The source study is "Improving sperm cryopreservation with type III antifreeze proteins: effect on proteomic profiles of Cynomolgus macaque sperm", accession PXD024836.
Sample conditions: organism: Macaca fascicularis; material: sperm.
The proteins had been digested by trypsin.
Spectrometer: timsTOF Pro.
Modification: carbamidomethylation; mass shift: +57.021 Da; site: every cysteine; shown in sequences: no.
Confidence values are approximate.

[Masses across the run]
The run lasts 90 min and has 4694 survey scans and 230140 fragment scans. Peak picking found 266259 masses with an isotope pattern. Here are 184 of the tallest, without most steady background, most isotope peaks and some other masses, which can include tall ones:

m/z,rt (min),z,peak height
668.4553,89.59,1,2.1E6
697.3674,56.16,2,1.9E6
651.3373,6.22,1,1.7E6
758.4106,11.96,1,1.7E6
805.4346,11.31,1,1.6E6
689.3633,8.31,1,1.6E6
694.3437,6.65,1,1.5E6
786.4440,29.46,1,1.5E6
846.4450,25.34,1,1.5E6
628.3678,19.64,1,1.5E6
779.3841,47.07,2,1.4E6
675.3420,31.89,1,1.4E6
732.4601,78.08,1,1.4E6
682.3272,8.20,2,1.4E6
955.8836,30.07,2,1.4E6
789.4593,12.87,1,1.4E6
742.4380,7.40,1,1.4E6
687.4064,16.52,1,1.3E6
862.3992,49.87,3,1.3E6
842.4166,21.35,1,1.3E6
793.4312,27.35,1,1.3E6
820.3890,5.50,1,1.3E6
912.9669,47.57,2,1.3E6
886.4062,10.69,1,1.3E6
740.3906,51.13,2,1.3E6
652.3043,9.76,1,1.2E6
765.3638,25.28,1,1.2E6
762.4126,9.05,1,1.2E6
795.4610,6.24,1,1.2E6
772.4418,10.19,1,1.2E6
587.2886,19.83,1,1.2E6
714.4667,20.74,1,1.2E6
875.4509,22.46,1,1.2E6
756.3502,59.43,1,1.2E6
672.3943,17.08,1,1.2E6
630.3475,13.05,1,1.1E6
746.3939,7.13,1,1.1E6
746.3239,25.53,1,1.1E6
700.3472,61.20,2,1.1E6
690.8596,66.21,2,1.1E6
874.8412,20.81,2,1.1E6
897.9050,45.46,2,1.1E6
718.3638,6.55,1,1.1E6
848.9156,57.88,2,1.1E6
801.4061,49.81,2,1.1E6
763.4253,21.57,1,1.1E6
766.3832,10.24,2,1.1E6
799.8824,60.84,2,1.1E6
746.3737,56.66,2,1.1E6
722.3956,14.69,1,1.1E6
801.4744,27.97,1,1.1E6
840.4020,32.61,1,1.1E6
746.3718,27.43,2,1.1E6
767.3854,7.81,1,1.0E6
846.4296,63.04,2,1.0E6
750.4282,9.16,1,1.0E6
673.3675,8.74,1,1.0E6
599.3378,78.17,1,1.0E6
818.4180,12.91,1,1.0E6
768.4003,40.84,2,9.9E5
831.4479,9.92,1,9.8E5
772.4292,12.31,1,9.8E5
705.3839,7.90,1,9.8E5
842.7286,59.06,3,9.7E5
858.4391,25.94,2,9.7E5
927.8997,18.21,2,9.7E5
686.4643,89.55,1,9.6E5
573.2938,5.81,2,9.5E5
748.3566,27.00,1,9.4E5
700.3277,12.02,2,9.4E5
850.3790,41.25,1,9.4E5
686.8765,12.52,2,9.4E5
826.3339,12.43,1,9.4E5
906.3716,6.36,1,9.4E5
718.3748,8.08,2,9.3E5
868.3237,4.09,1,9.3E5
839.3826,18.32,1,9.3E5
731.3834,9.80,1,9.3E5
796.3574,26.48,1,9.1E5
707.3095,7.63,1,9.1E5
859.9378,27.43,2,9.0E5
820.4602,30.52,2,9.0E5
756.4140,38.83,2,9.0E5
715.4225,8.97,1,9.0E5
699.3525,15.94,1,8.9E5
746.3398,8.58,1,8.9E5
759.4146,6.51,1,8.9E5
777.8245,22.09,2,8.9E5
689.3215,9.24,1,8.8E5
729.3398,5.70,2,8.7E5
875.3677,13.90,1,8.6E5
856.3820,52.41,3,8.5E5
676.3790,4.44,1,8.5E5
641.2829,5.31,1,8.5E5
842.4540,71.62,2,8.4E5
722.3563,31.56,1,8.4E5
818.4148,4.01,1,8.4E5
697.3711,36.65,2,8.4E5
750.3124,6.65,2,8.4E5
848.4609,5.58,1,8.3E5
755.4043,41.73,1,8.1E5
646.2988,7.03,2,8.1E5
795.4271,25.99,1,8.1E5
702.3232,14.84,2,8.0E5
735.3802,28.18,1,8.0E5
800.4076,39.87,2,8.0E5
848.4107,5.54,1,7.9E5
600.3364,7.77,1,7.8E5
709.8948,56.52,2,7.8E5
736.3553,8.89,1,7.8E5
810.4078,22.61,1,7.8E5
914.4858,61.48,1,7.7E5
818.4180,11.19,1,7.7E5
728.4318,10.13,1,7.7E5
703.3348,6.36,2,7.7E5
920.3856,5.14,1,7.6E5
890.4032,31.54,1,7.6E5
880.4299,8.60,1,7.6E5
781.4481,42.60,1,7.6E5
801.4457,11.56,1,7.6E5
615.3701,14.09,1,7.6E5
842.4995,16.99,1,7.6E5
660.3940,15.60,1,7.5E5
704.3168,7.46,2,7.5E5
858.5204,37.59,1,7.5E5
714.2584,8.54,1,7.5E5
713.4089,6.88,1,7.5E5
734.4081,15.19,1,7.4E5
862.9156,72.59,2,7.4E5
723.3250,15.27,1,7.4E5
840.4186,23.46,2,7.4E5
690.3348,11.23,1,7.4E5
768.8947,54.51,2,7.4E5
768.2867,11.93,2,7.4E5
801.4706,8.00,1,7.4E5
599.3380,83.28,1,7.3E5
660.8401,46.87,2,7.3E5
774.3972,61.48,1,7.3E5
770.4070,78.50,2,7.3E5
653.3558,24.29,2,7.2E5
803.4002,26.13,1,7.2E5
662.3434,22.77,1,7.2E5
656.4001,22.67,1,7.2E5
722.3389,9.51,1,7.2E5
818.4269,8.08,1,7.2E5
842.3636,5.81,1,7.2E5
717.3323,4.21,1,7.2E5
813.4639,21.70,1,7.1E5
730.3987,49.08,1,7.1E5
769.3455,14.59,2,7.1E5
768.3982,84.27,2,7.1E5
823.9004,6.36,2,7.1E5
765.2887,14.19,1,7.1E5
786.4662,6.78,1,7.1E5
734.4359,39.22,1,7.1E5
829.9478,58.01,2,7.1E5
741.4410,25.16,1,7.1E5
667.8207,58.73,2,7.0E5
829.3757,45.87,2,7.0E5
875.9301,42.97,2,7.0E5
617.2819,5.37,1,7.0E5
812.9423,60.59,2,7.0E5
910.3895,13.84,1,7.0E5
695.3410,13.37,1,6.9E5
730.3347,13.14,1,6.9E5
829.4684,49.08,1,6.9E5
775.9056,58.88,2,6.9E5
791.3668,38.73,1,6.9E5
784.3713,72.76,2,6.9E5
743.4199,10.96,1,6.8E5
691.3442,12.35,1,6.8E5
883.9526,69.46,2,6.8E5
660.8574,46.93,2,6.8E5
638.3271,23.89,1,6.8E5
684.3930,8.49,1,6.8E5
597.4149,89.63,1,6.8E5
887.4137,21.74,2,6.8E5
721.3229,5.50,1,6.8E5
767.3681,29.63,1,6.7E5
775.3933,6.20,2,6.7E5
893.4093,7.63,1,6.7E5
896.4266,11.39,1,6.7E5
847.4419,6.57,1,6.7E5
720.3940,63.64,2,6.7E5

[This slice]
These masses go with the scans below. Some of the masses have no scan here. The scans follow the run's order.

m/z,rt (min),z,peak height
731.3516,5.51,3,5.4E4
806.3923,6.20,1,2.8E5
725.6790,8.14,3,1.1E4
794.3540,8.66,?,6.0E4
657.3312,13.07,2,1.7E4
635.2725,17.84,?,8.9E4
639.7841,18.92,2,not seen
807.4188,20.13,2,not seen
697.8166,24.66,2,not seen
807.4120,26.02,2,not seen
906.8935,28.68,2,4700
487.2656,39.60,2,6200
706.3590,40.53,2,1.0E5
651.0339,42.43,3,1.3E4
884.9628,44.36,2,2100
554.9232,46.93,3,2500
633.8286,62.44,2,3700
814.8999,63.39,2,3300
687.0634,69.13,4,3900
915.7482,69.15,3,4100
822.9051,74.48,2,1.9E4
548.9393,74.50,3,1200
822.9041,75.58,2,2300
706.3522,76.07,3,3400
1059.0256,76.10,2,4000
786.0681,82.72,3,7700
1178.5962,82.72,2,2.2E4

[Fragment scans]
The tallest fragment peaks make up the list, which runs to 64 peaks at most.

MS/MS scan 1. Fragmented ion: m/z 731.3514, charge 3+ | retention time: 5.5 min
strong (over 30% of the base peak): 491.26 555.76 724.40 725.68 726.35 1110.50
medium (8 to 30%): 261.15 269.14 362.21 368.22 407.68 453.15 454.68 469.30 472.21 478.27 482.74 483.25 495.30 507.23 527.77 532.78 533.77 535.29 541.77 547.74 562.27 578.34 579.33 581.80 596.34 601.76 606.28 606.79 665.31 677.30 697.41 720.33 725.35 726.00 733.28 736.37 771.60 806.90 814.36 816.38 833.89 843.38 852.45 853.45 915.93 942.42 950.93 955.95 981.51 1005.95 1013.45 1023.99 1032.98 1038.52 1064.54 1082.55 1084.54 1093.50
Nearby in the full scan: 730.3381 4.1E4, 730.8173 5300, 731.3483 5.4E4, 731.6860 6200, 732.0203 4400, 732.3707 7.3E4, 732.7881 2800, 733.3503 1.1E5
Fragment matches: 407.68 -> y7^2 | 478.27 -> b4-NH3 | 482.74 -> b8-NH3^2 | 491.26 -> b8^2 | 495.30 -> b4 | 507.23 -> y9^2 | 532.78 -> b9-H2O^2 | 541.77 -> b9^2 | 555.76 -> y10^2 | 562.27 -> y5 | 578.34 -> b5-H2O | 579.33 -> b5-NH3 | 581.80 -> b10-NH3^2 | 596.34 -> b5 | 606.28 -> y11^2 | 677.30 -> y6 | 724.40 -> b6 | 725.35 -> prec-H2O^3 | 725.68 -> prec-NH3^3 | 806.90 -> b14-H2O^2 | 814.36 -> y7 | 852.45 -> b7 | 915.93 -> b16^2 | 942.42 -> y8 | 950.93 -> b17-NH3^2 | 981.51 -> b8 | 1013.45 -> y9 | 1023.99 -> y18-NH3^2 | 1064.54 -> b9-H2O | 1082.55 -> b9 | 1093.50 -> y10-NH3 | 1110.50 -> y10
Suggested sequence: QRPLTQQETPAQHDAESQK
P(correct): 99%

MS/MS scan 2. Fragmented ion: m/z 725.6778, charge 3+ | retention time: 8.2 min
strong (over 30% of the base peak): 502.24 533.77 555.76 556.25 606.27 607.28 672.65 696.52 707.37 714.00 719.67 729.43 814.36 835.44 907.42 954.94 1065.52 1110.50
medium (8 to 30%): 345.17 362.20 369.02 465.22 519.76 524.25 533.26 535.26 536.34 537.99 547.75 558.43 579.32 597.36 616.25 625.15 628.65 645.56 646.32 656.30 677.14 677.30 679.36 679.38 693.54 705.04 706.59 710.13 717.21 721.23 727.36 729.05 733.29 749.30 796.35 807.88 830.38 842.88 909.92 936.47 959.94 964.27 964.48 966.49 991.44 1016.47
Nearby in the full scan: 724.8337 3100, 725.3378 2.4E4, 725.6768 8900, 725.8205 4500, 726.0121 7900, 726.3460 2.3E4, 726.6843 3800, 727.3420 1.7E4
Compared with scan 1, this peptide measures about 17.02 Da lighter. Shared peaks include scan 1's y6, y7, y10, y10^2 and y11^2. Moved by the same mass: that scan's b5 to 579.32, b6 to 707.37, b7 to 835.44, b8 to 964.48, b9 to 1065.52.
Fragment matches: 345.17 -> y3-NH3 | 362.20 -> y3 | 524.25 -> b9-H2O^2 | 533.26 -> b9^2 | 555.76 -> y10^2 | 579.32 -> b5 | 606.27 -> y11^2 | 677.30 -> y6 | 679.38 -> a6 | 707.37 -> b6 | 719.67 -> prec-H2O^3 | 796.35 -> y7-H2O | 814.36 -> y7 | 835.44 -> b7 | 842.88 -> b15^2 | 907.42 -> b16^2 | 964.48 -> b8 | 1065.52 -> b9 | 1110.50 -> y10
Suggested sequence: (-17.03)-QRPLTQQETPAQHDAESQK
P(correct): 90%

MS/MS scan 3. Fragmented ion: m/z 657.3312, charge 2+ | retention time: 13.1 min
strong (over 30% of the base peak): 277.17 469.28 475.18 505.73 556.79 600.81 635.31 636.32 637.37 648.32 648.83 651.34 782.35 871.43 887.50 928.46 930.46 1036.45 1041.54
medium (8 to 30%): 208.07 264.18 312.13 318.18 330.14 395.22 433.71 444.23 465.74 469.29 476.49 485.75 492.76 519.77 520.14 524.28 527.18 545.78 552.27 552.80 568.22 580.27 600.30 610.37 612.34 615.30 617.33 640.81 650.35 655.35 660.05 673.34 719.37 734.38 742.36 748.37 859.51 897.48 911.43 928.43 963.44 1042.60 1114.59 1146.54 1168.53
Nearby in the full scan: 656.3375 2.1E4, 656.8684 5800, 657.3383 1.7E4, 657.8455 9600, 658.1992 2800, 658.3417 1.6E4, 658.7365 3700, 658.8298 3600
Fragment matches: 556.79 -> y10^2 | 580.27 -> b6 | 600.30 -> y11^2 | 600.81 -> y11^2 13C | 635.31 -> y5 | 648.32 -> prec-H2O^2 | 648.83 -> prec-H2O^2 13C | 734.38 -> y6 | 871.43 -> y7 | 911.43 -> y8-NH3 | 928.46 -> y8 | 1036.45 -> b10-H2O | 1041.54 -> y9
Suggested sequence: NSALGHVNCTIK
P(correct): 99%

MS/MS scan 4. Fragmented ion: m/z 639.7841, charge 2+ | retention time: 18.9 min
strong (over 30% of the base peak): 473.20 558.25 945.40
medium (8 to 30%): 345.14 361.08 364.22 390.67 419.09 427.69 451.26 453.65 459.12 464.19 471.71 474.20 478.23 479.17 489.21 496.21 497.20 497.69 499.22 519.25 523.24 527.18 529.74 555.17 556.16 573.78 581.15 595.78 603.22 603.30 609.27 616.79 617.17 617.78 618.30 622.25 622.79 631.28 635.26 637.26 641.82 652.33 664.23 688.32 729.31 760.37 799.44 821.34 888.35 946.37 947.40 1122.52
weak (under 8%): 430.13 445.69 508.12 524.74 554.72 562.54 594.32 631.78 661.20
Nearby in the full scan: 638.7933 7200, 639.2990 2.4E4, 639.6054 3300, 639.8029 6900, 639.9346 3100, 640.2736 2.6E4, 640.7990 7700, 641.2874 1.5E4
Fragment matches: 473.20 -> y7^2 | 555.17 -> internal-PCHC | 558.25 -> y9^2 | 688.32 -> y5 | 888.35 -> b7 | 945.40 -> y7
Suggested sequence: YGLPCHCPFK
P(correct): 60%

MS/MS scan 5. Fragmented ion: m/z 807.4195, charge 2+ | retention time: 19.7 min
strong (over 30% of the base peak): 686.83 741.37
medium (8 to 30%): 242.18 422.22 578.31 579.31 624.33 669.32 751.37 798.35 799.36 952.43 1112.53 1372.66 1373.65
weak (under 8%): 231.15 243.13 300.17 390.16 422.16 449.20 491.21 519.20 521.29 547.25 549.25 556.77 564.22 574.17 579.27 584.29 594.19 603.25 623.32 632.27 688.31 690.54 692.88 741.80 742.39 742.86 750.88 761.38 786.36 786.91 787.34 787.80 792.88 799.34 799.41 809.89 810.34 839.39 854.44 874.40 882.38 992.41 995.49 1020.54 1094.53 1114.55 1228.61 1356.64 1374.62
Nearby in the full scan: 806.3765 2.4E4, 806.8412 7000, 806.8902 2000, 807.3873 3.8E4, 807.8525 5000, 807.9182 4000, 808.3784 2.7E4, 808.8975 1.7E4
Fragment matches: 242.18 -> b2 | 243.13 -> internal-EI | 390.16 -> internal-PYE | 422.22 -> y4 | 521.29 -> y5 | 556.77 -> y10^2 | 578.31 -> y6 | 686.83 -> y12^2 | 741.37 -> y7 | 742.39 -> b6-H2O | 750.88 -> y13^2 | 854.44 -> y8 | 1094.53 -> y10-H2O | 1112.53 -> y10 | 1372.66 -> y12 | 1373.65 -> y12 13C
Suggested sequence: LKPYEEIYGVSSTK
P(correct): 99%

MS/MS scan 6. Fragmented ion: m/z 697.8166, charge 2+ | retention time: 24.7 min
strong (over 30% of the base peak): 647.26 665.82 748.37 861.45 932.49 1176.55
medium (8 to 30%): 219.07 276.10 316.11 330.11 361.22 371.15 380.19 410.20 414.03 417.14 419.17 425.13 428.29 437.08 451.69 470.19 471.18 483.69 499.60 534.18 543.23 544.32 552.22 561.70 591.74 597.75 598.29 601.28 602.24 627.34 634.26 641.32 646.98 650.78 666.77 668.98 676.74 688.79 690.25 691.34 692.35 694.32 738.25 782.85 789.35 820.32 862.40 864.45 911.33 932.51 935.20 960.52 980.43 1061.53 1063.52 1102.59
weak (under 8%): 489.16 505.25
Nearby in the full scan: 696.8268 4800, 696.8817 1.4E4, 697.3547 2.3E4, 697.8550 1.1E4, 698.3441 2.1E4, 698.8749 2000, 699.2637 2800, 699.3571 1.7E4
Fragment matches: 219.07 -> b2 | 361.22 -> y3 | 534.18 -> b5 | 647.26 -> b6 | 665.82 -> prec-CH4SO^2 | 691.34 -> y6 | 748.37 -> y7 | 861.45 -> y8 | 932.49 -> y9 | 1061.53 -> y10 | 1176.55 -> y11
Suggested sequence: M(+15.99)ADEALGCGLVSR
P(correct): 99%

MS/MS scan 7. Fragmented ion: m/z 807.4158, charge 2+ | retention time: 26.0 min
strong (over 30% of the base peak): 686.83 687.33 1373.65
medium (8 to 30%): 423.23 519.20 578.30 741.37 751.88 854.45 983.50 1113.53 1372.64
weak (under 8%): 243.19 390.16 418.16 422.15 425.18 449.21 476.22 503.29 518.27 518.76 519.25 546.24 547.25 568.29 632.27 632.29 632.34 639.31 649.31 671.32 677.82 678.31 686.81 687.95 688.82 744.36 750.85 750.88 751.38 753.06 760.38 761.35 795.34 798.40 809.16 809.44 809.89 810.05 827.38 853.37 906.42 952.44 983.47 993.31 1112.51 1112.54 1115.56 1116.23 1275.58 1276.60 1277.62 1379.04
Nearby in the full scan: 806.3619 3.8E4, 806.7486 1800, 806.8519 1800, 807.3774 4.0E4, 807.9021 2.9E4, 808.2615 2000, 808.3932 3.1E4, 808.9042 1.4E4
Same precursor as scan 5, but 6 min later. Recurring here: scan 5's y6, y7, y8, y10, y12, y12^2 and y13^2.
Fragment matches: 390.16 -> internal-PYE | 422.15 -> internal-YEE | 503.29 -> y5-H2O | 518.76 -> b8^2 | 519.20 -> internal-PYEE | 578.30 -> y6 | 632.29 -> internal-PYEEI | 677.82 -> y12-H2O^2 | 678.31 -> y12-NH3^2 | 686.83 -> y12^2 | 687.33 -> y12^2 13C | 741.37 -> y7 | 750.88 -> y13^2 | 760.38 -> b6 | 795.34 -> internal-PYEEIY | 798.40 -> prec-H2O^2 | 854.45 -> y8 | 983.50 -> y9 | 1112.54 -> y10 | 1113.53 -> y10 13C | 1275.58 -> y11 | 1372.64 -> y12 | 1373.65 -> y12 13C
Suggested sequence: LKPYEEIYGVSSTK
P(correct): 99%

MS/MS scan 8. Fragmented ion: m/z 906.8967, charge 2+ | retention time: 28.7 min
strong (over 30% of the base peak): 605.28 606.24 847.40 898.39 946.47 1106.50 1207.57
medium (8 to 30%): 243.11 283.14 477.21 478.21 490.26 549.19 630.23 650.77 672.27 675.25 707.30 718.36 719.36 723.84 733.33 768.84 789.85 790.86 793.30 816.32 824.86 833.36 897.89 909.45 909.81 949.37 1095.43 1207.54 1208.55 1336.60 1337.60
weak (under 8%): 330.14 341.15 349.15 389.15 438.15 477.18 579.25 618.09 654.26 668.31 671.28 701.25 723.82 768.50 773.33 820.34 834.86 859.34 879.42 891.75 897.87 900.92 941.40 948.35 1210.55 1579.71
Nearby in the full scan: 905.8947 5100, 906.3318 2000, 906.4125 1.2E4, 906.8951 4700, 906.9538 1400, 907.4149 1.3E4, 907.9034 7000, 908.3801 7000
Fragment matches: 243.11 -> internal-NQ | 349.15 -> b3 | 477.21 -> b4 | 490.26 -> y4 | 605.28 -> y5 | 606.24 -> b5 | 707.30 -> b6 | 718.36 -> y6 | 723.84 -> y12-H2O^2 | 789.85 -> y13^2 | 824.86 -> y14-NH3^2 | 833.36 -> y14^2 | 847.40 -> y7 | 897.89 -> prec-H2O^2 | 898.39 -> prec-NH3^2 | 946.47 -> y8 | 949.37 -> b8-NH3 | 1095.43 -> b9 | 1106.50 -> y9 | 1207.54 -> y10 | 1208.55 -> y10 13C | 1336.60 -> y11 | 1337.60 -> y11 13C
Suggested sequence: FSNQETCVEIDESVR
P(correct): 99%

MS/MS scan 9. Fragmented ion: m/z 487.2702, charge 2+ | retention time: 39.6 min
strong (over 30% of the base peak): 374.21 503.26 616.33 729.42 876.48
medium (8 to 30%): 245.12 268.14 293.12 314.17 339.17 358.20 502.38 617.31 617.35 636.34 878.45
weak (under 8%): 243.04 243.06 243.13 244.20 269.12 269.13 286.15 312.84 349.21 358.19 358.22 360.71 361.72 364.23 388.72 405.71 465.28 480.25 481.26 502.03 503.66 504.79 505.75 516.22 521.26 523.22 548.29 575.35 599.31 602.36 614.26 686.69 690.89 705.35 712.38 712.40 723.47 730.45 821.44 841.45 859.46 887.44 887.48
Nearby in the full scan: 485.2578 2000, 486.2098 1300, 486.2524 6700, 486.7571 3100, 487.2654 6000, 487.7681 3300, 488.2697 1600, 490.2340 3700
Fragment matches: 243.13 -> y4-H2O^2 | 245.12 -> b2 | 286.15 -> y2-NH3 | 314.17 -> internal-LEA | 358.22 -> b3 | 374.21 -> y3 | 503.26 -> y4 | 599.31 -> y5-NH3 | 616.33 -> y5 | 712.40 -> y6-NH3 | 729.42 -> y6 | 859.46 -> y7-NH3 | 876.48 -> y7
Suggested sequence: PFLLEAQR
P(correct): 99%

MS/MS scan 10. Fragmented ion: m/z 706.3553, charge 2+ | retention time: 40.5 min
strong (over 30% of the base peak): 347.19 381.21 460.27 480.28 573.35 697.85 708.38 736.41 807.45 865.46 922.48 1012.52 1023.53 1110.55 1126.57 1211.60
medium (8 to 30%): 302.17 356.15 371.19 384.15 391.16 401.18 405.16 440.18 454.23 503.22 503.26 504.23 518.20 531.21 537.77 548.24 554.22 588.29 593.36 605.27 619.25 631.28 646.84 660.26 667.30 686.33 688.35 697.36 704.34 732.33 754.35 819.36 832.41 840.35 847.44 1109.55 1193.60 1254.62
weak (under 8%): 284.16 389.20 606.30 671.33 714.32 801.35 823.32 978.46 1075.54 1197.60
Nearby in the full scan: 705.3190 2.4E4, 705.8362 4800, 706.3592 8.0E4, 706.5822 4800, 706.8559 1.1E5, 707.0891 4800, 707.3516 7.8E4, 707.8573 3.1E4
Fragment matches: 284.16 -> b3-H2O | 302.17 -> b3 | 371.19 -> b4-H2O | 381.21 -> y3 | 389.20 -> b4 | 405.16 -> internal-TSTD | 480.28 -> y4 | 503.26 -> y9-H2O^2 | 593.36 -> y5 | 605.27 -> b6 | 606.30 -> y11^2 | 646.84 -> y12-H2O^2 | 686.33 -> b7-H2O | 697.36 -> prec-H2O^2 | 697.85 -> prec-NH3^2 | 704.34 -> b7 | 708.38 -> y6 | 801.35 -> b8-H2O | 807.45 -> y7 | 819.36 -> b8 | 922.48 -> y8 | 1023.53 -> y9 | 1110.55 -> y10 | 1193.60 -> y11-H2O | 1211.60 -> y11
Suggested sequence: TVTSTDVDIVFSK
P(correct): 90%

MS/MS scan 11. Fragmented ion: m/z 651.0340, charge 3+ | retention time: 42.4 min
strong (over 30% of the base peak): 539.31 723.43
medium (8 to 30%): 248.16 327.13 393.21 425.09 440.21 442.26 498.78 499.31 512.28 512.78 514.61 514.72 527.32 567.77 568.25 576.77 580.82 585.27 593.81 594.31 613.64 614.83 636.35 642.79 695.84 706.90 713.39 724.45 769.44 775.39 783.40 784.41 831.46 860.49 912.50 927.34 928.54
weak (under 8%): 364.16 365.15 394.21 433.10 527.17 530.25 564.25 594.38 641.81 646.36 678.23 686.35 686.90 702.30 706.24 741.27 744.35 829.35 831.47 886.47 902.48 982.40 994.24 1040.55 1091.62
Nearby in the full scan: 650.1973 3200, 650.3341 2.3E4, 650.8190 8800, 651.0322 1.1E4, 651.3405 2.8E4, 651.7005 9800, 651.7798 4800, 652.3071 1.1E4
Fragment matches: 248.16 -> y2 | 393.21 -> internal-PPPT | 440.21 -> internal-YYL | 442.26 -> y4 | 512.28 -> b9^2 | 527.32 -> b5 | 539.31 -> y5 | 593.81 -> b10^2 | 614.83 -> y10^2 | 706.90 -> b12^2 | 723.43 -> b7 | 769.44 -> y13^2 | 860.49 -> b8 | 928.54 -> y8 | 1091.62 -> y9
Suggested sequence: KADVIPVHYYLIPPPTK
P(correct): 99%

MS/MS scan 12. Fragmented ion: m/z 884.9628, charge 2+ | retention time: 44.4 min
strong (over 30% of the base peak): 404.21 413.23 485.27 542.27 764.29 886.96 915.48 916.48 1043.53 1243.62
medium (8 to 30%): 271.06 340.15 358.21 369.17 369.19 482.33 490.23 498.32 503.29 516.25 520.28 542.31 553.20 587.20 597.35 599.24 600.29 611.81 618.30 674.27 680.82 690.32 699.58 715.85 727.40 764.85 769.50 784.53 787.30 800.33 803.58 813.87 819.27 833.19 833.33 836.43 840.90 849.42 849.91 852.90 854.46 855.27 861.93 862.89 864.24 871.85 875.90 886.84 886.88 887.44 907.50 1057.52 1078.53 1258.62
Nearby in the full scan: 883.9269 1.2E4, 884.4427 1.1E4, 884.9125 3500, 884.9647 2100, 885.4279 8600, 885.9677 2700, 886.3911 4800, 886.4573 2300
Fragment matches: 404.21 -> y3 | 413.23 -> b4 | 485.27 -> y4-H2O | 503.29 -> y4 | 597.35 -> b6 | 836.43 -> b8-H2O | 854.46 -> b8 | 915.48 -> y8 | 1043.53 -> y9 | 1243.62 -> y11
Suggested sequence: AIDLIAEQPVSEVQTR
P(correct): 80%

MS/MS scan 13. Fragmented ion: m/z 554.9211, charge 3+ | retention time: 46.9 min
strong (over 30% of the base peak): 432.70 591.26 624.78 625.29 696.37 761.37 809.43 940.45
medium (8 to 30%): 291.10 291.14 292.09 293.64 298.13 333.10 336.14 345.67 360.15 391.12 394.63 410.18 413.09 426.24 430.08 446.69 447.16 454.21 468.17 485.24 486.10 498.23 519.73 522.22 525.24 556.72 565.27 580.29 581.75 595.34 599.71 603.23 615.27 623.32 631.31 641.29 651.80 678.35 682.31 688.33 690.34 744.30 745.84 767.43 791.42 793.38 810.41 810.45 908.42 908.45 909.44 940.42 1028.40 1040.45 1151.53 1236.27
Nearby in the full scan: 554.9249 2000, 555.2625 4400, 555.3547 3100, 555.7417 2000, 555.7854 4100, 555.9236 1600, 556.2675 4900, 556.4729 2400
Fragment matches: 345.67 -> y5^2 | 454.21 -> y3 | 591.26 -> y4 | 624.78 -> y10^2 | 625.29 -> y10^2 13C | 682.31 -> y11^2 | 690.34 -> y5 | 761.37 -> y6 | 908.45 -> y7 | 1151.53 -> y9
Suggested sequence: LWDPNEFAVHCFK
P(correct): 99%
Probably co-isolated: APFDLFENR, charge 2, m/z 554.77; its peaks: 565.27 -> y4 | 678.35 -> y5 | 793.38 -> y6 | 940.45 -> y7

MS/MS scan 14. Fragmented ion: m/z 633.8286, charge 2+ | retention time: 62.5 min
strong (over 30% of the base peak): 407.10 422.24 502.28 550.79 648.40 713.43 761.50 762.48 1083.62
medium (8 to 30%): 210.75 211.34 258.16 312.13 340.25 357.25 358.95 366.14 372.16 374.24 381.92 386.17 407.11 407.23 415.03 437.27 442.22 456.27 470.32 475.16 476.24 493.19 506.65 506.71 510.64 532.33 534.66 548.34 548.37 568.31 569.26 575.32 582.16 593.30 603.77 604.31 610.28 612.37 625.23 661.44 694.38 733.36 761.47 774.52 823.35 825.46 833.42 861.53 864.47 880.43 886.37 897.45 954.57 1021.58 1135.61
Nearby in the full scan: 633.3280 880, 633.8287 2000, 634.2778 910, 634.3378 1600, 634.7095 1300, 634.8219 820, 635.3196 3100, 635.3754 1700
Fragment matches: 374.24 -> internal-LLF | 407.10 -> b3 | 422.24 -> y3 | 502.28 -> y8-NH3^2 | 568.31 -> y9^2 | 648.40 -> y5 | 761.50 -> y6 | 1135.61 -> y9
Suggested sequence: MDCVLLLFQK
P(correct): 98%

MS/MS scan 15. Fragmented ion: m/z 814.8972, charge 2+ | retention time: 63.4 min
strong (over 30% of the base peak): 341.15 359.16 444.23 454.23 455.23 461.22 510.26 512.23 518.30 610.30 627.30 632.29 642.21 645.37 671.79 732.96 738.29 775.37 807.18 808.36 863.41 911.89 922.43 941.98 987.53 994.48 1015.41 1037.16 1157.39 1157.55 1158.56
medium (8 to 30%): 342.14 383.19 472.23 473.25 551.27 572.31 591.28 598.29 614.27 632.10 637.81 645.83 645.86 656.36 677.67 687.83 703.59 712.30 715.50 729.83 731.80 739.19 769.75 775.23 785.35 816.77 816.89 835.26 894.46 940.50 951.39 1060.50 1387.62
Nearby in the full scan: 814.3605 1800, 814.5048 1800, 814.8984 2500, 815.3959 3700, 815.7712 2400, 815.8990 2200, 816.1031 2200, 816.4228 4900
Fragment matches: 341.15 -> b4-H2O | 359.16 -> b4 | 454.23 -> b5-H2O | 472.23 -> b5 | 518.30 -> y5 | 551.27 -> b6-H2O | 775.37 -> y7 | 1060.50 -> y10 | 1157.55 -> y11 | 1158.56 -> y11 13C
Suggested sequence: SSPSLPPTSPCPALAF
P(correct): 85%

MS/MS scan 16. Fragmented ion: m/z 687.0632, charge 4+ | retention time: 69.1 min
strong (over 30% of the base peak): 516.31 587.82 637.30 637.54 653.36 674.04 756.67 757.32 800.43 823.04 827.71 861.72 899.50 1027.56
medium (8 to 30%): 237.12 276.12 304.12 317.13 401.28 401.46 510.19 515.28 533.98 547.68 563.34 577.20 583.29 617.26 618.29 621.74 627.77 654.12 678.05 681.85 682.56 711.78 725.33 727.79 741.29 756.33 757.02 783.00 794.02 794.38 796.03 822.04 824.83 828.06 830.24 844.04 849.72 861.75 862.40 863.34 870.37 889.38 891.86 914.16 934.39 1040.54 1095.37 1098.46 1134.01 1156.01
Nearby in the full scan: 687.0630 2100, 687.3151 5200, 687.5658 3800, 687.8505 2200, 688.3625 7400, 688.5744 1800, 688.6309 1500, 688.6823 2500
Fragment matches: 237.12 -> a2 | 401.28 -> y3 | 516.31 -> y4 | 587.82 -> y9^2 | 627.77 -> b10^2 | 653.36 -> y5 | 681.85 -> y11^2 | 682.56 -> prec-H2O^4 | 711.78 -> b12-H2O^2 | 756.33 -> y18^3 | 794.02 -> y19^3 | 800.43 -> y6 | 827.71 -> y20^3 | 899.50 -> y7 | 1027.56 -> y8 | 1134.01 -> y18^2
Suggested sequence: YTTLSCRPCDEGMFQVFHDLLR
P(correct): 99%

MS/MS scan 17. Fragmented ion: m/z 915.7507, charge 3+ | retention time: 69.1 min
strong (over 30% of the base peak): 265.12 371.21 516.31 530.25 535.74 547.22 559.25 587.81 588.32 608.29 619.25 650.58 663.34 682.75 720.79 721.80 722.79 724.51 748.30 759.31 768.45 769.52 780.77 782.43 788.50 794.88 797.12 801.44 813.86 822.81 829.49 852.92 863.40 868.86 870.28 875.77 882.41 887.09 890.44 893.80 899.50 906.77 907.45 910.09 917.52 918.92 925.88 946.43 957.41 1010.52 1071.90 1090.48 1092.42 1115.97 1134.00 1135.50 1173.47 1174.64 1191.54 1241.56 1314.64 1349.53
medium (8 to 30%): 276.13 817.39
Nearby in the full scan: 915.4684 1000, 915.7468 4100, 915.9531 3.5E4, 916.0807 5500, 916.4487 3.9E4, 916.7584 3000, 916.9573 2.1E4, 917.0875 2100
Same neutral mass as scan 16, in a different charge state and at about the same time. The peaks in common include scan 16's y4, y7, y9^2 and y18^2.
Fragment matches: 265.12 -> b2 | 516.31 -> y4 | 587.81 -> y9^2 | 619.25 -> b10-NH3^2 | 720.79 -> b12^2 | 782.43 -> y6-H2O | 794.88 -> y13-H2O^2 | 882.41 -> b7 | 899.50 -> y7 | 1010.52 -> y8-NH3 | 1090.48 -> y17^2 | 1134.00 -> y18^2 | 1174.64 -> y9
Suggested sequence: YTTLSCRPCDEGMFQVFHDLLR
P(correct): 90%

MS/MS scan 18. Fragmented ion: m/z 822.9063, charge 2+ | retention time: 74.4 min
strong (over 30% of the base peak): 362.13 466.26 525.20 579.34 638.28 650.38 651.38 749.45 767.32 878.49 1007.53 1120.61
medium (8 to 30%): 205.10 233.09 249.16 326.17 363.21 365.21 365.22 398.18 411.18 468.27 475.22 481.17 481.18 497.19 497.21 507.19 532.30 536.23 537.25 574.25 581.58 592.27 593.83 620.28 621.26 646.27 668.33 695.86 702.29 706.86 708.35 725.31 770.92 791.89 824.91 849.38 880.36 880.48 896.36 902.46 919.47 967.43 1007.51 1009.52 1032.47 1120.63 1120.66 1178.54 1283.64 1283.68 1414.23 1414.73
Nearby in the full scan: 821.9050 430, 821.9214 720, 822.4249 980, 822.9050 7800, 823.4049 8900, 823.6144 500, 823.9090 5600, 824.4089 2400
Fragment matches: 205.10 -> a2 | 233.09 -> b2 | 362.13 -> b3 | 365.22 -> y3 | 466.26 -> y4 | 507.19 -> b4-H2O | 525.20 -> b4 | 579.34 -> y5 | 620.28 -> b5-H2O | 638.28 -> b5 | 650.38 -> y6 | 706.86 -> y12^2 | 749.45 -> y7 | 767.32 -> b6 | 878.49 -> y8 | 896.36 -> b7 | 1007.53 -> y9 | 1120.63 -> y10 | 1283.68 -> y11
Suggested sequence: TMEYLEEVAITFAK
P(correct): 99%

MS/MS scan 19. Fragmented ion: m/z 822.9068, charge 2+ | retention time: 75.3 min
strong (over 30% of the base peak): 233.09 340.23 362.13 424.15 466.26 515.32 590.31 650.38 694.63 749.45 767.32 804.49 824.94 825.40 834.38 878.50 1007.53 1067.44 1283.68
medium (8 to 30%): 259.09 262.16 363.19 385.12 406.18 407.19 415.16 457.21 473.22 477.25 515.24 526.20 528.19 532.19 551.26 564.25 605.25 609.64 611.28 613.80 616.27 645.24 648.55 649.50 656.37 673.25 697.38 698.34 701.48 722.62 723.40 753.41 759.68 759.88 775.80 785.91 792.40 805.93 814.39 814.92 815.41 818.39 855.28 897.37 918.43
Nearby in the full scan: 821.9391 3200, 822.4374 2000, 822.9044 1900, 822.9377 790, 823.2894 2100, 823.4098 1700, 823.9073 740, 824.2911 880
The same precursor as scan 18. Recurring here: scan 18's b3, b6, y4, y6, y7, y8, y9 and y11.
Fragment matches: 362.13 -> b3 | 424.15 -> internal-MEY | 466.26 -> y4 | 650.38 -> y6 | 698.34 -> y12-NH3^2 | 749.45 -> y7 | 767.32 -> b6 | 814.39 -> prec-NH3^2 | 878.50 -> y8 | 1007.53 -> y9 | 1283.68 -> y11
Suggested sequence: TMEYLEEVAITFAK
P(correct): 90%

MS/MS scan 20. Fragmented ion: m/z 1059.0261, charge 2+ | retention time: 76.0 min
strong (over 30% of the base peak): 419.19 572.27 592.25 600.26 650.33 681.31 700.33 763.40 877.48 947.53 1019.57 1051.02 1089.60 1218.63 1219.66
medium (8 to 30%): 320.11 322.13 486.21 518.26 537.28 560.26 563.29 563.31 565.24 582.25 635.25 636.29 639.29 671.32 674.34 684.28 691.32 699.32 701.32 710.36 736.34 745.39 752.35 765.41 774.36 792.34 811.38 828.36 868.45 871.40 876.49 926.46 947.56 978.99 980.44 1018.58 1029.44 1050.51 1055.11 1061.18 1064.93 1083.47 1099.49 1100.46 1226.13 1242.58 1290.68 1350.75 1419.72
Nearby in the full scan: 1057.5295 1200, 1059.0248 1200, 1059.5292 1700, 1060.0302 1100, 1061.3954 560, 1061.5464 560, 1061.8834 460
Fragment matches: 419.19 -> b4-H2O | 563.31 -> y5 | 572.27 -> a5 | 582.25 -> b5-H2O | 600.26 -> b5 | 650.33 -> y6 | 681.31 -> b6-H2O | 699.32 -> b6 | 745.39 -> y7-H2O | 763.40 -> y7 | 828.36 -> b7 | 876.49 -> y8 | 947.53 -> y9 | 1018.58 -> y10 | 1050.51 -> prec-NH3^2 | 1051.02 -> prec-NH3^2 13C | 1089.60 -> y11 | 1099.49 -> b10 | 1218.63 -> y12
Suggested sequence: YSSVYVEAEAAALLSDTSLK
P(correct): 90%

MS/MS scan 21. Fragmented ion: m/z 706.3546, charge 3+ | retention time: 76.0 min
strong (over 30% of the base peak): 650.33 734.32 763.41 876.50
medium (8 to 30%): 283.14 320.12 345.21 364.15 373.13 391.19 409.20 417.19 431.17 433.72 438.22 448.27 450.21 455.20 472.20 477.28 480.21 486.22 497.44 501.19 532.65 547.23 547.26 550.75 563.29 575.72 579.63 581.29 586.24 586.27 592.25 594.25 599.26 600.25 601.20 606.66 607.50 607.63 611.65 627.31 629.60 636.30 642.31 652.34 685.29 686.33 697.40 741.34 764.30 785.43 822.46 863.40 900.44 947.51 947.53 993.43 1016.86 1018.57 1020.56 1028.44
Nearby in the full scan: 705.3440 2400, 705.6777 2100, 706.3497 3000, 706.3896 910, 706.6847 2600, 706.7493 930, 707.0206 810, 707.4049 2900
The same neutral mass as scan 20, at another charge and at about the same time. Shared peaks include scan 20's b5, y6, y7, y8, y9 and y10.
Fragment matches: 320.12 -> b3-H2O | 417.19 -> internal-LSDT | 448.27 -> y4 | 563.29 -> y5 | 600.25 -> b5 | 650.33 -> y6 | 763.41 -> y7 | 876.50 -> y8 | 947.53 -> y9 | 1018.57 -> y10 | 1028.44 -> b9
Suggested sequence: YSSVYVEAEAAALLSDTSLK
P(correct): 90%

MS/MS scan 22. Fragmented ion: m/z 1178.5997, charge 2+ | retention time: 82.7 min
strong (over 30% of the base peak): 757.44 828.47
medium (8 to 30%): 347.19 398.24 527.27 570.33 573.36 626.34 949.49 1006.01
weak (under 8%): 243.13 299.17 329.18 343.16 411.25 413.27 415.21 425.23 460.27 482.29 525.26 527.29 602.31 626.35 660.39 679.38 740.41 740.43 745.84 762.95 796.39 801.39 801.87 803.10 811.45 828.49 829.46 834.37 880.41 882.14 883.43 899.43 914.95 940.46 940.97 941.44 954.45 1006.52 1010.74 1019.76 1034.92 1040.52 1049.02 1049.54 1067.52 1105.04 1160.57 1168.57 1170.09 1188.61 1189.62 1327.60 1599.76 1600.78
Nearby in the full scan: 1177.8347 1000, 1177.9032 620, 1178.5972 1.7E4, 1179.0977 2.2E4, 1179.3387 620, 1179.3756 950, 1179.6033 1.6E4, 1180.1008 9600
Fragment matches: 243.13 -> y2-NH3 | 299.17 -> b3 | 329.18 -> y3-H2O | 343.16 -> internal-NVE | 347.19 -> y3 | 398.24 -> b4 | 411.25 -> internal-PSII | 460.27 -> y4 | 527.27 -> b5 | 573.36 -> y5 | 660.39 -> y6 | 740.43 -> y7-NH3 | 757.44 -> y7 | 796.39 -> b8 | 811.45 -> y8-NH3 | 828.49 -> y8 | 880.41 -> b9-NH3 | 954.45 -> b10 | 1049.54 -> b11-H2O | 1067.52 -> b11 | 1168.57 -> b12 | 1170.09 -> prec-NH3^2 | 1188.61 -> y11 | 1189.62 -> y11 13C | 1599.76 -> b16 | 1600.78 -> b16 13C
Suggested sequence: ALNVEPDGTGLTCSLAPSIISQL
P(correct): 99%

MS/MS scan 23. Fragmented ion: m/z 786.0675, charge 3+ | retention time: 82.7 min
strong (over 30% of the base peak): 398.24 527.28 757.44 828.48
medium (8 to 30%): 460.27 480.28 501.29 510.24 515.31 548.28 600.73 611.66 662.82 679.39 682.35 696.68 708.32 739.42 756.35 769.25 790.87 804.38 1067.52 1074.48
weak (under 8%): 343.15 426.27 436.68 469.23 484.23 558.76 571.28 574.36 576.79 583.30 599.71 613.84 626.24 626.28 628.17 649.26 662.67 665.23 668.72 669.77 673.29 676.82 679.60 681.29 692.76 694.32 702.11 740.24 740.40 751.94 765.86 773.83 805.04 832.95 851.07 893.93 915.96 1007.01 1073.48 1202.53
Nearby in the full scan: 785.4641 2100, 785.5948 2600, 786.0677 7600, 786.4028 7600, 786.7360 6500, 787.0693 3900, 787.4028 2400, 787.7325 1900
Same neutral mass as scan 22, at another charge and at about the same time. Recurring here: that scan's b4, b5, b11, y4, y7 and y8.
Fragment matches: 398.24 -> b4 | 460.27 -> y4 | 510.24 -> b5-NH3 | 527.28 -> b5 | 739.42 -> y7-H2O | 740.40 -> y7-NH3 | 757.44 -> y7 | 828.48 -> y8 | 1067.52 -> b11
Suggested sequence: ALNVEPDGTGLTCSLAPSIISQL
P(correct): 90%

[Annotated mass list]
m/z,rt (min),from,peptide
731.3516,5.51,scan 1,QRPLTQQETPAQHDAESQK
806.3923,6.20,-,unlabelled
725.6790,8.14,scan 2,(-17.03)-QRPLTQQETPAQHDAESQK
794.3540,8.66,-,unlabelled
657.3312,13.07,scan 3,NSALGHVNCTIK
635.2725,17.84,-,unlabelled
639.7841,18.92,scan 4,YGLPCHCPFK (uncertain)
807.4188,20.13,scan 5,LKPYEEIYGVSSTK
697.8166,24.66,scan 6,M(+15.99)ADEALGCGLVSR
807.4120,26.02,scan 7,LKPYEEIYGVSSTK
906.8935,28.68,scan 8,FSNQETCVEIDESVR
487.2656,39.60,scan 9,PFLLEAQR
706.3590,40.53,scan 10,TVTSTDVDIVFSK
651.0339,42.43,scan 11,KADVIPVHYYLIPPPTK
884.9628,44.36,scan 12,AIDLIAEQPVSEVQTR (uncertain)
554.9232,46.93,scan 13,LWDPNEFAVHCFK
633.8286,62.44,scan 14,MDCVLLLFQK
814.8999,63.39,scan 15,SSPSLPPTSPCPALAF
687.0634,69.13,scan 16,YTTLSCRPCDEGMFQVFHDLLR
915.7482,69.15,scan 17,YTTLSCRPCDEGMFQVFHDLLR
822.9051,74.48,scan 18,TMEYLEEVAITFAK
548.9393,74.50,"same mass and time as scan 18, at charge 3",TMEYLEEVAITFAK
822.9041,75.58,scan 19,TMEYLEEVAITFAK
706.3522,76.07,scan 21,YSSVYVEAEAAALLSDTSLK
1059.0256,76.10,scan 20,YSSVYVEAEAAALLSDTSLK
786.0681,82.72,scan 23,ALNVEPDGTGLTCSLAPSIISQL
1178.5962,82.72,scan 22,ALNVEPDGTGLTCSLAPSIISQL